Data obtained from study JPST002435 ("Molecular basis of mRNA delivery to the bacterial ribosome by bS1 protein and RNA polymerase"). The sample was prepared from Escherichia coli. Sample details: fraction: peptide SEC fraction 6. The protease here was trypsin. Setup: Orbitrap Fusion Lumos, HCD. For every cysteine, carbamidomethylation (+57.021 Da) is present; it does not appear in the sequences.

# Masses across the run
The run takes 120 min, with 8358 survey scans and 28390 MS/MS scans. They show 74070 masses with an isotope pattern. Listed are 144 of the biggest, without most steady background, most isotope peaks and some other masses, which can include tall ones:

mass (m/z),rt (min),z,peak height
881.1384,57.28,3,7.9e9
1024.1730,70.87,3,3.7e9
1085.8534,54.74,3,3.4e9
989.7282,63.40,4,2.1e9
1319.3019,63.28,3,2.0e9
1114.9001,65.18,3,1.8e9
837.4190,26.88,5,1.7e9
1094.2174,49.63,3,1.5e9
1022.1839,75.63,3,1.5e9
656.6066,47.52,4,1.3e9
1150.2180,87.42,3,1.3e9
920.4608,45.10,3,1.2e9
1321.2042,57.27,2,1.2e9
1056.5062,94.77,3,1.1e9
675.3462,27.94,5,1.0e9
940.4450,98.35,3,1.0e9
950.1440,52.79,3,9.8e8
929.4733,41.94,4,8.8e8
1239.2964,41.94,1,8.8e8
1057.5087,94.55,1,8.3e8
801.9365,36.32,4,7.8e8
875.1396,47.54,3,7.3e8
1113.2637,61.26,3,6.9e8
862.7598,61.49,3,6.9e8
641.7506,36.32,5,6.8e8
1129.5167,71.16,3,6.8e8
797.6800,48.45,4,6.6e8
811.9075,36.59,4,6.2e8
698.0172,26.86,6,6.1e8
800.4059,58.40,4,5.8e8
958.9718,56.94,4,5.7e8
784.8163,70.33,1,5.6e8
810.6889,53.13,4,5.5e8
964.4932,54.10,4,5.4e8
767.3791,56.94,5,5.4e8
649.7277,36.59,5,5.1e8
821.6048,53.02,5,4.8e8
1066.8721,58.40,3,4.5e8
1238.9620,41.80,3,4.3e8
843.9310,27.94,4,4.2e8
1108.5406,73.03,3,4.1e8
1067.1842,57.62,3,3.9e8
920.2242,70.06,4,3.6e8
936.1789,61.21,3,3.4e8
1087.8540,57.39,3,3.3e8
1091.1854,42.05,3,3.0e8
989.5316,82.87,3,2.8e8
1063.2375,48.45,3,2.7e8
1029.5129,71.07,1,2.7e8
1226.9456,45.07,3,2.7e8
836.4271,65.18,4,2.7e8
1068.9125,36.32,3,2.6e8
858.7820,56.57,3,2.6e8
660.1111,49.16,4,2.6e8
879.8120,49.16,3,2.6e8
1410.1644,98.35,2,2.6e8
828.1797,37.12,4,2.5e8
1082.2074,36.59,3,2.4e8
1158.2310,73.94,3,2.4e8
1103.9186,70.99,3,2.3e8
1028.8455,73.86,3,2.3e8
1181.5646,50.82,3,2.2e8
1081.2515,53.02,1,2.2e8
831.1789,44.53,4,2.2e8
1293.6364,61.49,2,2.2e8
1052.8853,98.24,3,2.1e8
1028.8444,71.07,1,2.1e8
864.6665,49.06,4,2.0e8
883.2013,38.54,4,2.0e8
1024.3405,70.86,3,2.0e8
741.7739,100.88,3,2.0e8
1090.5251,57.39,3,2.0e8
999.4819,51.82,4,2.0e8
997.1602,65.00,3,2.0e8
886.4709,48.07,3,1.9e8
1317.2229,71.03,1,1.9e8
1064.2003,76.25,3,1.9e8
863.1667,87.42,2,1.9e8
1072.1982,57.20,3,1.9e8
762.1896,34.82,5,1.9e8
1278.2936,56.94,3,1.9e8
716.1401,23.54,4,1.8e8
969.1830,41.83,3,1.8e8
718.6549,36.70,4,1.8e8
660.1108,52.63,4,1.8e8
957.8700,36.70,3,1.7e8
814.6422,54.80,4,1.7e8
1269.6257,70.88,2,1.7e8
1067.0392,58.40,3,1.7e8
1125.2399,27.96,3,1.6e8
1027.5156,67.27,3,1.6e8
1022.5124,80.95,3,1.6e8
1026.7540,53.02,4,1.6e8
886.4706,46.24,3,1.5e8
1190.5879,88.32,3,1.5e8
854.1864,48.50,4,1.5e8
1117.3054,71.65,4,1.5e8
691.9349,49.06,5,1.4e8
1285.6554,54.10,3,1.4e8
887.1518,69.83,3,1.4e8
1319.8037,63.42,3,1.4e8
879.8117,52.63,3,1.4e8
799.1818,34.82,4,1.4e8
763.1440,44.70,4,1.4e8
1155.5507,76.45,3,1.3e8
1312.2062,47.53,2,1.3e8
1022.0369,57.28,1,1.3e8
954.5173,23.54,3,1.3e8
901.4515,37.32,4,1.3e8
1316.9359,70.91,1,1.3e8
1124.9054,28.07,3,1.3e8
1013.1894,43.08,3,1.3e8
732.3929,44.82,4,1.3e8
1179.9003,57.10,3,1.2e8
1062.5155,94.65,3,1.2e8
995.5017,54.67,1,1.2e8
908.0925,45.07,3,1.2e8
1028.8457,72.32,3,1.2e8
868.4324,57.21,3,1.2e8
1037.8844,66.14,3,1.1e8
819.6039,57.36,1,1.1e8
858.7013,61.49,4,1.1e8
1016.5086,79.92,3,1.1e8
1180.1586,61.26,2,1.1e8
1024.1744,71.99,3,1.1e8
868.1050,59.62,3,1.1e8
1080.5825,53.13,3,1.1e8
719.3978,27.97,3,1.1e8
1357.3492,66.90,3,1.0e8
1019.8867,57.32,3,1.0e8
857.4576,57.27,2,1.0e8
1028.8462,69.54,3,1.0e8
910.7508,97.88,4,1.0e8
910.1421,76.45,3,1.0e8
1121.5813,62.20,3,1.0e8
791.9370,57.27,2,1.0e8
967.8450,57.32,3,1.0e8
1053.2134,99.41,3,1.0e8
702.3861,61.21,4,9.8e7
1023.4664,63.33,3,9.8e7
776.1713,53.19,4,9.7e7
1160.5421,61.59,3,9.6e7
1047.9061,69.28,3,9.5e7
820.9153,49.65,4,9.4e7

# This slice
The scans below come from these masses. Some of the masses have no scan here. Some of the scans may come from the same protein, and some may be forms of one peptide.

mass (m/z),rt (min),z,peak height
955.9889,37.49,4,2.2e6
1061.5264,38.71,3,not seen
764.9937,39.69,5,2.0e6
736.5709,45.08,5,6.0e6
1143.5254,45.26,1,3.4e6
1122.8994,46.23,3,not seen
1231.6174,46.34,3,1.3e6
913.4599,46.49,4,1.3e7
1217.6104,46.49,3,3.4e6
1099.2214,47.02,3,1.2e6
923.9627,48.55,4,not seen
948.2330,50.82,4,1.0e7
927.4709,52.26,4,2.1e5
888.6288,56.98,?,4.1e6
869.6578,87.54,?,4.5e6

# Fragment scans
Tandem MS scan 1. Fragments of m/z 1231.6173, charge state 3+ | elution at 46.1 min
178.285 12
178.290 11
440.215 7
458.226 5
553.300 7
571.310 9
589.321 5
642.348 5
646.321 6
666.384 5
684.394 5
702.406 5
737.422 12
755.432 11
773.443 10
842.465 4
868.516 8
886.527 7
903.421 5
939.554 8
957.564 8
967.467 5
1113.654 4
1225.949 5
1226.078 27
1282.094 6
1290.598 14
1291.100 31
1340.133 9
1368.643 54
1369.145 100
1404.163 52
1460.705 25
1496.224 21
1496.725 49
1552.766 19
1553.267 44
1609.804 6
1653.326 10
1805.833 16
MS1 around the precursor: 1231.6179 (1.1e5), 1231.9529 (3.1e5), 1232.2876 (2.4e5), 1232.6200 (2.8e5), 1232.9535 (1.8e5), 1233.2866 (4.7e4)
Possible sequences:
  TSSLSILAIAGVEPYQEKPGEEYMNE[+14.0157]AQLAHFR (doubtful, 15%)
  TSSLSILAIAGVEPYQEKPGEE[+14.0157]YMNEAQLAHFR (doubtful, 10%)
  TSSLSILAIAGVEPYQEKPGE[+14.0157]EYMNEAQLAHFR (doubtful, 10%)
  another sequence or form (leaning, 65%)
The fragments leave the site open.
Protein: RNA polymerase-binding transcription factor DksA (dksA, P0ABS3), if the peptide is right
Peak assignments (first sequence): 458.226 -> b5-H2O, 571.310 -> b6-H2O, 589.321 -> b6, 646.321 -> int PYQEK, 684.394 -> b7-H2O, 702.406 -> b7, 755.432 -> b8-H2O, 773.443 -> b8, 842.465 -> y7, 868.516 -> b9-H2O, 886.527 -> b9, 903.421 -> y15^2+, 939.554 -> b10-H2O, 957.564 -> b10, 967.467 -> y16^2+, 1113.654 -> b12, 1225.949 -> precursor-NH3^3+, 1226.078 -> y20^2+, 1282.094 -> y21-NH3^2+, 1290.598 -> y21^2+, 1291.100 -> y21^2+ iso1, 1340.133 -> y22^2+, 1368.643 -> y23^2+, 1369.145 -> y23^2+ iso1, 1404.163 -> y24^2+, 1460.705 -> y25^2+, 1496.224 -> y26^2+, 1496.725 -> y26^2+ iso1, 1552.766 -> y27^2+, 1553.267 -> y27^2+ iso1, 1805.833 -> y15

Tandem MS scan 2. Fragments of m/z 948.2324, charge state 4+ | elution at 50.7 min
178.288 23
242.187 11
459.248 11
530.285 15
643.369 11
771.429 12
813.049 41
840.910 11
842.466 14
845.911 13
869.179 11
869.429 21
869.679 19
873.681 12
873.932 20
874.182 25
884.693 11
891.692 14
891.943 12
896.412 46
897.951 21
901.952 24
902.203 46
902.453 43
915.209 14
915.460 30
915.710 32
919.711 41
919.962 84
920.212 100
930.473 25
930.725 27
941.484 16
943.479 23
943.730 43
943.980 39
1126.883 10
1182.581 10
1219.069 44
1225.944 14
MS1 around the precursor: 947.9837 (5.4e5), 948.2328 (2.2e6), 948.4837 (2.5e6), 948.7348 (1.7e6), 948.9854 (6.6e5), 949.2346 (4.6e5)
Possible sequences: unassigned

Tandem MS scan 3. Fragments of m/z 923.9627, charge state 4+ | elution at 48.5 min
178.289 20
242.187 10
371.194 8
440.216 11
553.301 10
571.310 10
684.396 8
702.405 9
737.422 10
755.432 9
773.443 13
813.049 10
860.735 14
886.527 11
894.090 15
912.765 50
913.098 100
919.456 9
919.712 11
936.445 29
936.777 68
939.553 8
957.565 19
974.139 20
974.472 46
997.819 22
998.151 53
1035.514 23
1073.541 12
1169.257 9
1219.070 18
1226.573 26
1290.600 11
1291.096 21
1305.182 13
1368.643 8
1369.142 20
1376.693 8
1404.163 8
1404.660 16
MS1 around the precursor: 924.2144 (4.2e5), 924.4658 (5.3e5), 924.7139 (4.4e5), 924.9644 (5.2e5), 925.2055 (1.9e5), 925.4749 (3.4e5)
Possible sequences:
  TSSLSILAIAGVE[+14.0157]PYQEKPGEEYMNEAQLAHFR (doubtful, 30%)
  another sequence or form (leaning, 70%)
Protein: RNA polymerase-binding transcription factor DksA (dksA, P0ABS3), if the peptide is right
Peak assignments: 371.194 -> b4-H2O, 571.310 -> b6-H2O, 684.396 -> b7-H2O, 702.405 -> b7, 755.432 -> b8-H2O, 773.443 -> b8, 813.049 -> y20^3+, 860.735 -> y21^3+, 886.527 -> b9, 912.765 -> y23^3+, 913.098 -> y23^3+ iso1, 919.456 -> precursor-H2O^4+, 919.712 -> precursor-NH3^4+, 936.445 -> y24^3+, 936.777 -> y24^3+ iso1, 939.553 -> b10-H2O, 957.565 -> b10, 974.139 -> y25^3+, 974.472 -> y25^3+ iso1, 997.819 -> y26^3+, 998.151 -> y26^3+ iso1, 1035.514 -> y27^3+, 1219.070 -> y20^2+, 1290.600 -> y21^2+, 1291.096 -> y21^2+ iso1, 1368.643 -> y23^2+, 1369.142 -> y23^2+ iso1, 1404.163 -> y24^2+, 1404.660 -> y24^2+ iso1

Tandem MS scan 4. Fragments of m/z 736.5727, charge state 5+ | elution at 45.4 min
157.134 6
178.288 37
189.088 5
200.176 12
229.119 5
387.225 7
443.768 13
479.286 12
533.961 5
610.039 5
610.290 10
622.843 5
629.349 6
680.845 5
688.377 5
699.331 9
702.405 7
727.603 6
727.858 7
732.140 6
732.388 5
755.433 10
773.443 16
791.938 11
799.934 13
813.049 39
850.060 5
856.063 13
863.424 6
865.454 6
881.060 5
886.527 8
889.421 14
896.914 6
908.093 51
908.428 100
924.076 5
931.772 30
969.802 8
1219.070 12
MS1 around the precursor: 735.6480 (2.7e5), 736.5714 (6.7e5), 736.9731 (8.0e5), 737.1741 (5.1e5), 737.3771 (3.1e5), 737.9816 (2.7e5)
Possible sequences:
  TSSLSILAIAGVEPYQEKPGEEYMNEAQLAHFR (tentative, 60%)
  another sequence or form (tentative, 40%)
Protein: RNA polymerase-binding transcription factor DksA (dksA, P0ABS3), if the peptide is right
Peak assignments: 189.088 -> b2, 702.405 -> b7, 755.433 -> b8-H2O, 773.443 -> b8, 813.049 -> y20^3+, 856.063 -> y21^3+, 886.527 -> b9, 908.093 -> y23^3+, 908.428 -> y23^3+ iso1, 931.772 -> y24^3+, 1219.070 -> y20^2+

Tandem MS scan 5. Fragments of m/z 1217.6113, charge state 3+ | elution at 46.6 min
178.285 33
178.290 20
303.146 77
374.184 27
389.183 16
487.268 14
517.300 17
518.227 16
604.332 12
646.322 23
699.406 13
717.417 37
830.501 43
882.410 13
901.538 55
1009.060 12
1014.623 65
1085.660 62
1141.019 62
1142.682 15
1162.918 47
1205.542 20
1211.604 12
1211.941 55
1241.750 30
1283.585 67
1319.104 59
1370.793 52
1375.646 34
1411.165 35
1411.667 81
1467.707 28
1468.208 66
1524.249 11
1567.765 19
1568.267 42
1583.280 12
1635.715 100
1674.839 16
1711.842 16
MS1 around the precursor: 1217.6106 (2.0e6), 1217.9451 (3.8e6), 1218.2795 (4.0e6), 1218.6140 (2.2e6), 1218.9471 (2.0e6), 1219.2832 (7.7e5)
Possible sequences:
  KTSSLSILAIAGVEPYQEKPGEEYMNEAQLAHF (fairly confident, 90%)
Protein: RNA polymerase-binding transcription factor DksA (dksA, P0ABS3)
Peak assignments: 303.146 -> y2, 374.184 -> y3, 389.183 -> int PYQ, 487.268 -> y4, 517.300 -> b5, 518.227 -> int EPYQ, 604.332 -> b6, 646.322 -> int PYQEK, 699.406 -> b7-H2O, 717.417 -> b7, 830.501 -> b8, 882.410 -> y15^2+, 901.538 -> b9, 1014.623 -> b10, 1085.660 -> b11, 1141.019 -> y19^2+, 1142.682 -> b12, 1205.542 -> y20^2+, 1211.604 -> precursor-H2O^3+, 1211.941 -> precursor-NH3^3+, 1241.750 -> b13, 1283.585 -> y22^2+, 1319.104 -> y23^2+, 1370.793 -> b14, 1375.646 -> y24^2+, 1411.165 -> y25^2+, 1411.667 -> y25^2+ iso1, 1467.707 -> y26^2+, 1468.208 -> y26^2+ iso1, 1524.249 -> y27^2+, 1567.765 -> y28^2+, 1568.267 -> y28^2+ iso1, 1635.715 -> y14, 1674.839 -> b31^2+

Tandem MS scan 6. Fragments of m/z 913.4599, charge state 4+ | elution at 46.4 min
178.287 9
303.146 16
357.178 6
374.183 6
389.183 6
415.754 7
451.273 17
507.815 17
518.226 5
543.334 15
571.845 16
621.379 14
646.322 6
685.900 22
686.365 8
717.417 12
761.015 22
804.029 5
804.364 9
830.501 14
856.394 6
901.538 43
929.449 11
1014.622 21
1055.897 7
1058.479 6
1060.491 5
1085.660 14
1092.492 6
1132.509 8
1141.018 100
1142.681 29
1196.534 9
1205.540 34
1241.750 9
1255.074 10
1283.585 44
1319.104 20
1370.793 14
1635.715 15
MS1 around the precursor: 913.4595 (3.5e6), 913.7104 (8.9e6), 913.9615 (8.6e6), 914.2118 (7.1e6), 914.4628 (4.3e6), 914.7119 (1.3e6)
Same neutral mass as scan 5, in a different charge state and at about the same time. The peaks in common include that scan's b14, y2, y3, y14, y19^2+, y20^2+, y22^2+ and y23^2+.
Possible sequences:
  KTSSLSILAIAGVEPYQEKPGEEYMNEAQLAHF (fairly confident, 90%)
Protein: RNA polymerase-binding transcription factor DksA (dksA, P0ABS3)
Peak assignments: 303.146 -> y2, 357.178 -> int AGVE, 374.183 -> y3, 389.183 -> int PYQ, 415.754 -> b8^2+, 451.273 -> b9^2+, 507.815 -> b10^2+, 518.226 -> int EPYQ, 543.334 -> b11^2+, 571.845 -> b12^2+, 621.379 -> b13^2+, 646.322 -> int PYQEK, 685.900 -> b14^2+, 686.365 -> y6, 717.417 -> b7, 761.015 -> y19^3+, 804.029 -> y20^3+, 804.364 -> y20^3+ iso1, 830.501 -> b8, 901.538 -> b9, 929.449 -> y8, 1014.622 -> b10, 1060.491 -> y9, 1085.660 -> b11, 1092.492 -> y18^2+, 1132.509 -> y19-NH3^2+, 1141.018 -> y19^2+, 1142.681 -> b12, 1196.534 -> y20-H2O^2+, 1205.540 -> y20^2+, 1241.750 -> b13, 1255.074 -> y21^2+, 1283.585 -> y22^2+, 1319.104 -> y23^2+, 1370.793 -> b14, 1635.715 -> y14

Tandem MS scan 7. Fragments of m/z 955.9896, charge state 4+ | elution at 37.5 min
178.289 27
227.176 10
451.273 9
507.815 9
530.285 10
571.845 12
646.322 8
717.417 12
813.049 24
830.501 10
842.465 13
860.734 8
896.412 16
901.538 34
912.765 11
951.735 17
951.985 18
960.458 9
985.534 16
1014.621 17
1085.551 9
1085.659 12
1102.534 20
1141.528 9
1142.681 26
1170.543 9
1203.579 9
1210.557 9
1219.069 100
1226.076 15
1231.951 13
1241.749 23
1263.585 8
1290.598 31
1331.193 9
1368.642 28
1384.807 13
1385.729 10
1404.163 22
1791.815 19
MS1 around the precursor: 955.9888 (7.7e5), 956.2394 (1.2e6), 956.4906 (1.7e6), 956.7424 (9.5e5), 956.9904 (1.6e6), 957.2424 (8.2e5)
Possible sequences:
  KTSSLSILAIAGVE[+14.0157]PYQEKPGEEYMNEAQLAHFR (tentative, 40%)
  another sequence or form (tentative, 60%)
Protein: RNA polymerase-binding transcription factor DksA (dksA, P0ABS3), if the peptide is right
Peak assignments: 227.176 -> int IL, 451.273 -> b9^2+, 507.815 -> b10^2+, 530.285 -> y4, 571.845 -> b12^2+, 646.322 -> int PYQEK, 717.417 -> b7, 813.049 -> y20^3+, 830.501 -> b8, 842.465 -> y7, 860.734 -> y21^3+, 896.412 -> y15^2+, 901.538 -> b9, 912.765 -> y23^3+, 951.735 -> precursor-NH3^4+, 951.985 -> precursor-NH3^4+ iso1, 960.458 -> y16^2+, 1014.621 -> b10, 1085.551 -> y9, 1085.659 -> b11, 1142.681 -> b12, 1170.543 -> y19^2+, 1210.557 -> y20-NH3^2+, 1219.069 -> y20^2+, 1241.749 -> b13, 1290.598 -> y21^2+, 1368.642 -> y23^2+, 1384.807 -> b14, 1404.163 -> y24^2+, 1791.815 -> y15

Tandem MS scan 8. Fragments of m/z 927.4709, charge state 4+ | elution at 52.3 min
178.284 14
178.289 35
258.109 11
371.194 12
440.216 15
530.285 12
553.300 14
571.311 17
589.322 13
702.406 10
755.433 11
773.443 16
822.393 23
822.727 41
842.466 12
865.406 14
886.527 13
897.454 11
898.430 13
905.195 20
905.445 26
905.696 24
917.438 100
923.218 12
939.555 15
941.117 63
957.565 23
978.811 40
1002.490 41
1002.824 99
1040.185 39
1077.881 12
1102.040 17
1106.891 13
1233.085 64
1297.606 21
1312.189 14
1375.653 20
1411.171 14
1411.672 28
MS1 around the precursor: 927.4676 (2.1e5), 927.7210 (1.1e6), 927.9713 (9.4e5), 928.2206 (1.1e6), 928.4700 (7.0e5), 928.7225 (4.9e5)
Possible sequences:
  TSSLSILAIAGVEPYQEKPGEE[+14.0157]YMNE[+14.0157]AQLAHFR (doubtful, 5%)
  TSSLSILAIAGVEPYQEKPGE[+14.0157]EYMNE[+14.0157]AQLAHFR (doubtful, 5%)
  TSSLSILAIAGVEPYQEKPGE[+14.0157]E[+14.0157]YMNEAQLAHFR (doubtful, 5%)
  TSSLSILAIAGVEPYQE[+14.0157]KPGEEYMNE[+14.0157]AQLAHFR (doubtful, 5%)
  another sequence or form (leaning, 80%)
The fragments leave the site open.
Protein: RNA polymerase-binding transcription factor DksA (dksA, P0ABS3), if the peptide is right
Peak assignments (first sequence): 258.109 -> b3-H2O, 371.194 -> b4-H2O, 530.285 -> y4, 571.311 -> b6-H2O, 589.322 -> b6, 702.406 -> b7, 755.433 -> b8-H2O, 773.443 -> b8, 822.393 -> y20^3+, 822.727 -> y20^3+ iso1, 842.466 -> y7, 865.406 -> y21^3+, 886.527 -> b9, 898.430 -> y22^3+, 917.438 -> y23^3+, 923.218 -> precursor-NH3^4+, 939.555 -> b10-H2O, 941.117 -> y24^3+, 957.565 -> b10, 978.811 -> y25^3+, 1002.490 -> y26^3+, 1002.824 -> y26^3+ iso1, 1040.185 -> y27^3+, 1077.881 -> y28^3+, 1106.891 -> y29^3+, 1233.085 -> y20^2+, 1297.606 -> y21^2+, 1375.653 -> y23^2+, 1411.171 -> y24^2+, 1411.672 -> y24^2+ iso1

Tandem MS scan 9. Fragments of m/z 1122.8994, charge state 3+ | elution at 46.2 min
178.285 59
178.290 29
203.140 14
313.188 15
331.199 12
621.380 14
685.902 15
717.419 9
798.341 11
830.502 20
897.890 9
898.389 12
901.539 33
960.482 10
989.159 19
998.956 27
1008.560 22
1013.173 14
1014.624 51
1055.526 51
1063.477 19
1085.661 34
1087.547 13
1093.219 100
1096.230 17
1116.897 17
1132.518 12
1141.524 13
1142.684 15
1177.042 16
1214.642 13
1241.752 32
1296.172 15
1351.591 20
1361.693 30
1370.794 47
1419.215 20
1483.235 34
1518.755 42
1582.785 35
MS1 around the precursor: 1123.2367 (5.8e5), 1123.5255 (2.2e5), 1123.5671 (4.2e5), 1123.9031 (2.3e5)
Relative to scan 6, the neutral mass is about 284.13 Da lighter. The peaks in common include scan 6's b9, b10, b11, b12, b13, b13^2+, b14 and b14^2+. Shifted by that mass, divided by the ion's charge: that scan's y14 to 1351.591 (y12 here), y19^2+ to 998.956 (y17^2+ here), y20^2+ to 1063.477 (y18^2+ here), y22^2+ to 1141.524 (y20^2+ here), y23^2+ to 1177.042 (y21^2+ here).
Possible sequences:
  KTSSLSILAIAGVEPYQEKPGEEYMNEAQLA (confident, 99%)
Protein: RNA polymerase-binding transcription factor DksA (dksA, P0ABS3)
Peak assignments: 203.140 -> y2, 313.188 -> y3-H2O, 331.199 -> y3, 621.380 -> b13^2+, 685.902 -> b14^2+, 717.419 -> b7, 830.502 -> b8, 901.539 -> b9, 998.956 -> y17^2+, 1008.560 -> b19^2+, 1014.624 -> b10, 1063.477 -> y18^2+, 1085.661 -> b11, 1116.897 -> precursor-H2O^3+, 1132.518 -> y20-H2O^2+, 1141.524 -> y20^2+, 1142.684 -> b12, 1177.042 -> y21^2+, 1214.642 -> b23^2+, 1241.752 -> b13, 1296.172 -> b24^2+, 1351.591 -> y12, 1361.693 -> b25^2+, 1370.794 -> b14, 1483.235 -> b27^2+, 1518.755 -> b28^2+, 1582.785 -> b29^2+

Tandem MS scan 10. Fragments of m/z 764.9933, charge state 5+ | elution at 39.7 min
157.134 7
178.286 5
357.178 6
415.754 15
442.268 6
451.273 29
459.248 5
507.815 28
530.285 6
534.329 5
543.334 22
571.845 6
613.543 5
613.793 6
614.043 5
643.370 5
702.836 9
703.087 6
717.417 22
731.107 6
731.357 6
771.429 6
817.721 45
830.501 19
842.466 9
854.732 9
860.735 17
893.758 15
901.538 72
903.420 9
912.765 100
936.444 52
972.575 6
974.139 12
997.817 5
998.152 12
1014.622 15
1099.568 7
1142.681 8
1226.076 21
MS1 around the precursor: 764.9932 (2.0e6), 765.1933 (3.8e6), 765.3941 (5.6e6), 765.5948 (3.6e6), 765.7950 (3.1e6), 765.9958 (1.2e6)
Possible sequences:
  KTSSLSILAIAGVEPYQEKPGEEYMNE[+14.0157]AQLAHFR (doubtful, 35%)
  another sequence or form (leaning, 65%)
Protein: RNA polymerase-binding transcription factor DksA (dksA, P0ABS3), if the peptide is right
Peak assignments: 357.178 -> int AGVE, 415.754 -> b8^2+, 442.268 -> b9-H2O^2+, 451.273 -> b9^2+, 459.248 -> y3, 507.815 -> b10^2+, 530.285 -> y4, 534.329 -> b11-H2O^2+, 543.334 -> b11^2+, 571.845 -> b12^2+, 643.370 -> y5, 717.417 -> b7, 771.429 -> y6, 817.721 -> y20^3+, 830.501 -> b8, 842.466 -> y7, 860.735 -> y21^3+, 893.758 -> y22^3+, 901.538 -> b9, 903.420 -> y15^2+, 912.765 -> y23^3+, 936.444 -> y24^3+, 974.139 -> y25^3+, 997.817 -> y26^3+, 998.152 -> y26^3+ iso1, 1014.622 -> b10, 1099.568 -> y9, 1142.681 -> b12, 1226.076 -> y20^2+

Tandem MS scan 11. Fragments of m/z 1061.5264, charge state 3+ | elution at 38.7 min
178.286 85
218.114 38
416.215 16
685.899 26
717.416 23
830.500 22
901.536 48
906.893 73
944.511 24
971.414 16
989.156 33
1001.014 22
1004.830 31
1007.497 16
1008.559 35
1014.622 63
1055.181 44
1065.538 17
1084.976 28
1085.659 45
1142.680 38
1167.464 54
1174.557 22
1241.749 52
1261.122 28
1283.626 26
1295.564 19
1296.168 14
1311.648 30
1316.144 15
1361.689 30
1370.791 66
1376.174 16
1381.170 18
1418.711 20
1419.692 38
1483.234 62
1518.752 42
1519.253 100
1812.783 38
Compared with scan 9, the neutral mass is about 184.12 Da lighter. The peaks in common include scan 9's b13, b14, b14^2+, b19^2+, b24^2+, b25^2+, b27^2+ and b28^2+. Shifted by that mass, divided by the ion's charge: that scan's y12 to 1167.464 (y10 here), y17^2+ to 906.893 (y15^2+ here), y18^2+ to 971.414 (y16^2+ here), y21^2+ to 1084.976 (y19^2+ here).
Possible sequences:
  KTSSLSILAIAGVEPYQEKPGEEYMNEAQ (confident, 99%)
Protein: RNA polymerase-binding transcription factor DksA (dksA, P0ABS3)
Peak assignments: 218.114 -> y2, 685.899 -> b14^2+, 717.416 -> b7, 830.500 -> b8, 901.536 -> b9, 906.893 -> y15^2+, 944.511 -> b18^2+, 971.414 -> y16^2+, 1008.559 -> b19^2+, 1014.622 -> b10, 1084.976 -> y19^2+, 1085.659 -> b11, 1142.680 -> b12, 1167.464 -> y10, 1241.749 -> b13, 1295.564 -> y11, 1296.168 -> b24^2+, 1361.689 -> b25^2+, 1370.791 -> b14, 1381.170 -> y25-H2O^2+, 1418.711 -> b26^2+, 1483.234 -> b27^2+, 1518.752 -> b28^2+, 1519.253 -> b28^2+ iso1, 1812.783 -> y15

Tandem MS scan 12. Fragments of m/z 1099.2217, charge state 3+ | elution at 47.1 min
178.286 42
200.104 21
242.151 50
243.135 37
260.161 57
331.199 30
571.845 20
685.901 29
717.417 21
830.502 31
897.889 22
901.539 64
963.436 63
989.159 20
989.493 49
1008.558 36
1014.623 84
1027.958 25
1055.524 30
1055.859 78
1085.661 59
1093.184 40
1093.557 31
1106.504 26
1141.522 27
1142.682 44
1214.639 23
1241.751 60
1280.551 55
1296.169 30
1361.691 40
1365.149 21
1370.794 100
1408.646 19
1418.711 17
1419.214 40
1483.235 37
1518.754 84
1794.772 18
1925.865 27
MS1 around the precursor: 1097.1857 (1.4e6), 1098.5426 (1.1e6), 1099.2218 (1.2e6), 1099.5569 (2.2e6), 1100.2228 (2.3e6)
Compared with scan 9, this peptide measures about 71.03 Da lighter. Shared peaks include that scan's b14, b14^2+, b19^2+, b23^2+, b24^2+, b25^2+, b27^2+ and b28^2+. Shifted by that mass, divided by the ion's charge: that scan's y3 to 260.161 (y2 here), y12 to 1280.551 (y11 here), y17^2+ to 963.436 (y16^2+ here), y18^2+ to 1027.958 (y17^2+ here), y21^2+ to 1141.522 (y20^2+ here).
Possible sequences:
  KTSSLSILAIAGVEPYQEKPGEEYMNEAQL (confident, 99%)
Protein: RNA polymerase-binding transcription factor DksA (dksA, P0ABS3)
Peak assignments: 200.104 -> int AQ, 242.151 -> y2-H2O, 243.135 -> y2-NH3, 260.161 -> y2, 331.199 -> y3, 571.845 -> b12^2+, 685.901 -> b14^2+, 717.417 -> b7, 830.502 -> b8, 901.539 -> b9, 963.436 -> y16^2+, 1008.558 -> b19^2+, 1014.623 -> b10, 1027.958 -> y17^2+, 1085.661 -> b11, 1093.557 -> precursor-NH3^3+, 1141.522 -> y20^2+, 1142.682 -> b12, 1214.639 -> b23^2+, 1241.751 -> b13, 1280.551 -> y11, 1296.169 -> b24^2+, 1361.691 -> b25^2+, 1370.794 -> b14, 1408.646 -> y12, 1418.711 -> b26^2+, 1419.214 -> b26^2+ iso1, 1483.235 -> b27^2+, 1518.754 -> b28^2+, 1925.865 -> y16

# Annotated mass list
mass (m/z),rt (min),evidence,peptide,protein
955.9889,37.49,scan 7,KTSSLSILAIAGVE[+14.0157]PYQEKPGEEYMNEAQLAHFR (only a guess),"dksA, if the peptide is right"
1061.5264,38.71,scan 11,KTSSLSILAIAGVEPYQEKPGEEYMNEAQ,dksA
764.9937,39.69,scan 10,KTSSLSILAIAGVEPYQEKPGEEYMNE[+14.0157]AQLAHFR (only a guess),"dksA, if the peptide is right"
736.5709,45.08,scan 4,TSSLSILAIAGVEPYQEKPGEEYMNEAQLAHFR (uncertain),"dksA, if the peptide is right"
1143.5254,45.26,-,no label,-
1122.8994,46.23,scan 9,KTSSLSILAIAGVEPYQEKPGEEYMNEAQLA,dksA
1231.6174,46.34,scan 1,TSSLSILAIAGVEPYQEKPGEEYMNE[+14.0157]AQLAHFR (only a guess),"dksA, if the peptide is right"
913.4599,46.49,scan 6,KTSSLSILAIAGVEPYQEKPGEEYMNEAQLAHF,dksA
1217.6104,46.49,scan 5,KTSSLSILAIAGVEPYQEKPGEEYMNEAQLAHF,dksA
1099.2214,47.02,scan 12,KTSSLSILAIAGVEPYQEKPGEEYMNEAQL,dksA
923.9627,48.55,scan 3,TSSLSILAIAGVE[+14.0157]PYQEKPGEEYMNEAQLAHFR (only a guess),"dksA, if the peptide is right"
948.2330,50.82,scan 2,no label,-
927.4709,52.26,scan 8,TSSLSILAIAGVEPYQEKPGEE[+14.0157]YMNE[+14.0157]AQLAHFR (only a guess),"dksA, if the peptide is right"
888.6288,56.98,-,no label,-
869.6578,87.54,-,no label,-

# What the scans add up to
- Scans 5, 6, 9, 11 and 12: 4 peptides of RNA polymerase-binding transcription factor DksA (dksA, P0ABS3). These scans cover residues 8-40 of its 151 residues. Scans 1, 3, 4, 7, 8 and 10 may belong here too.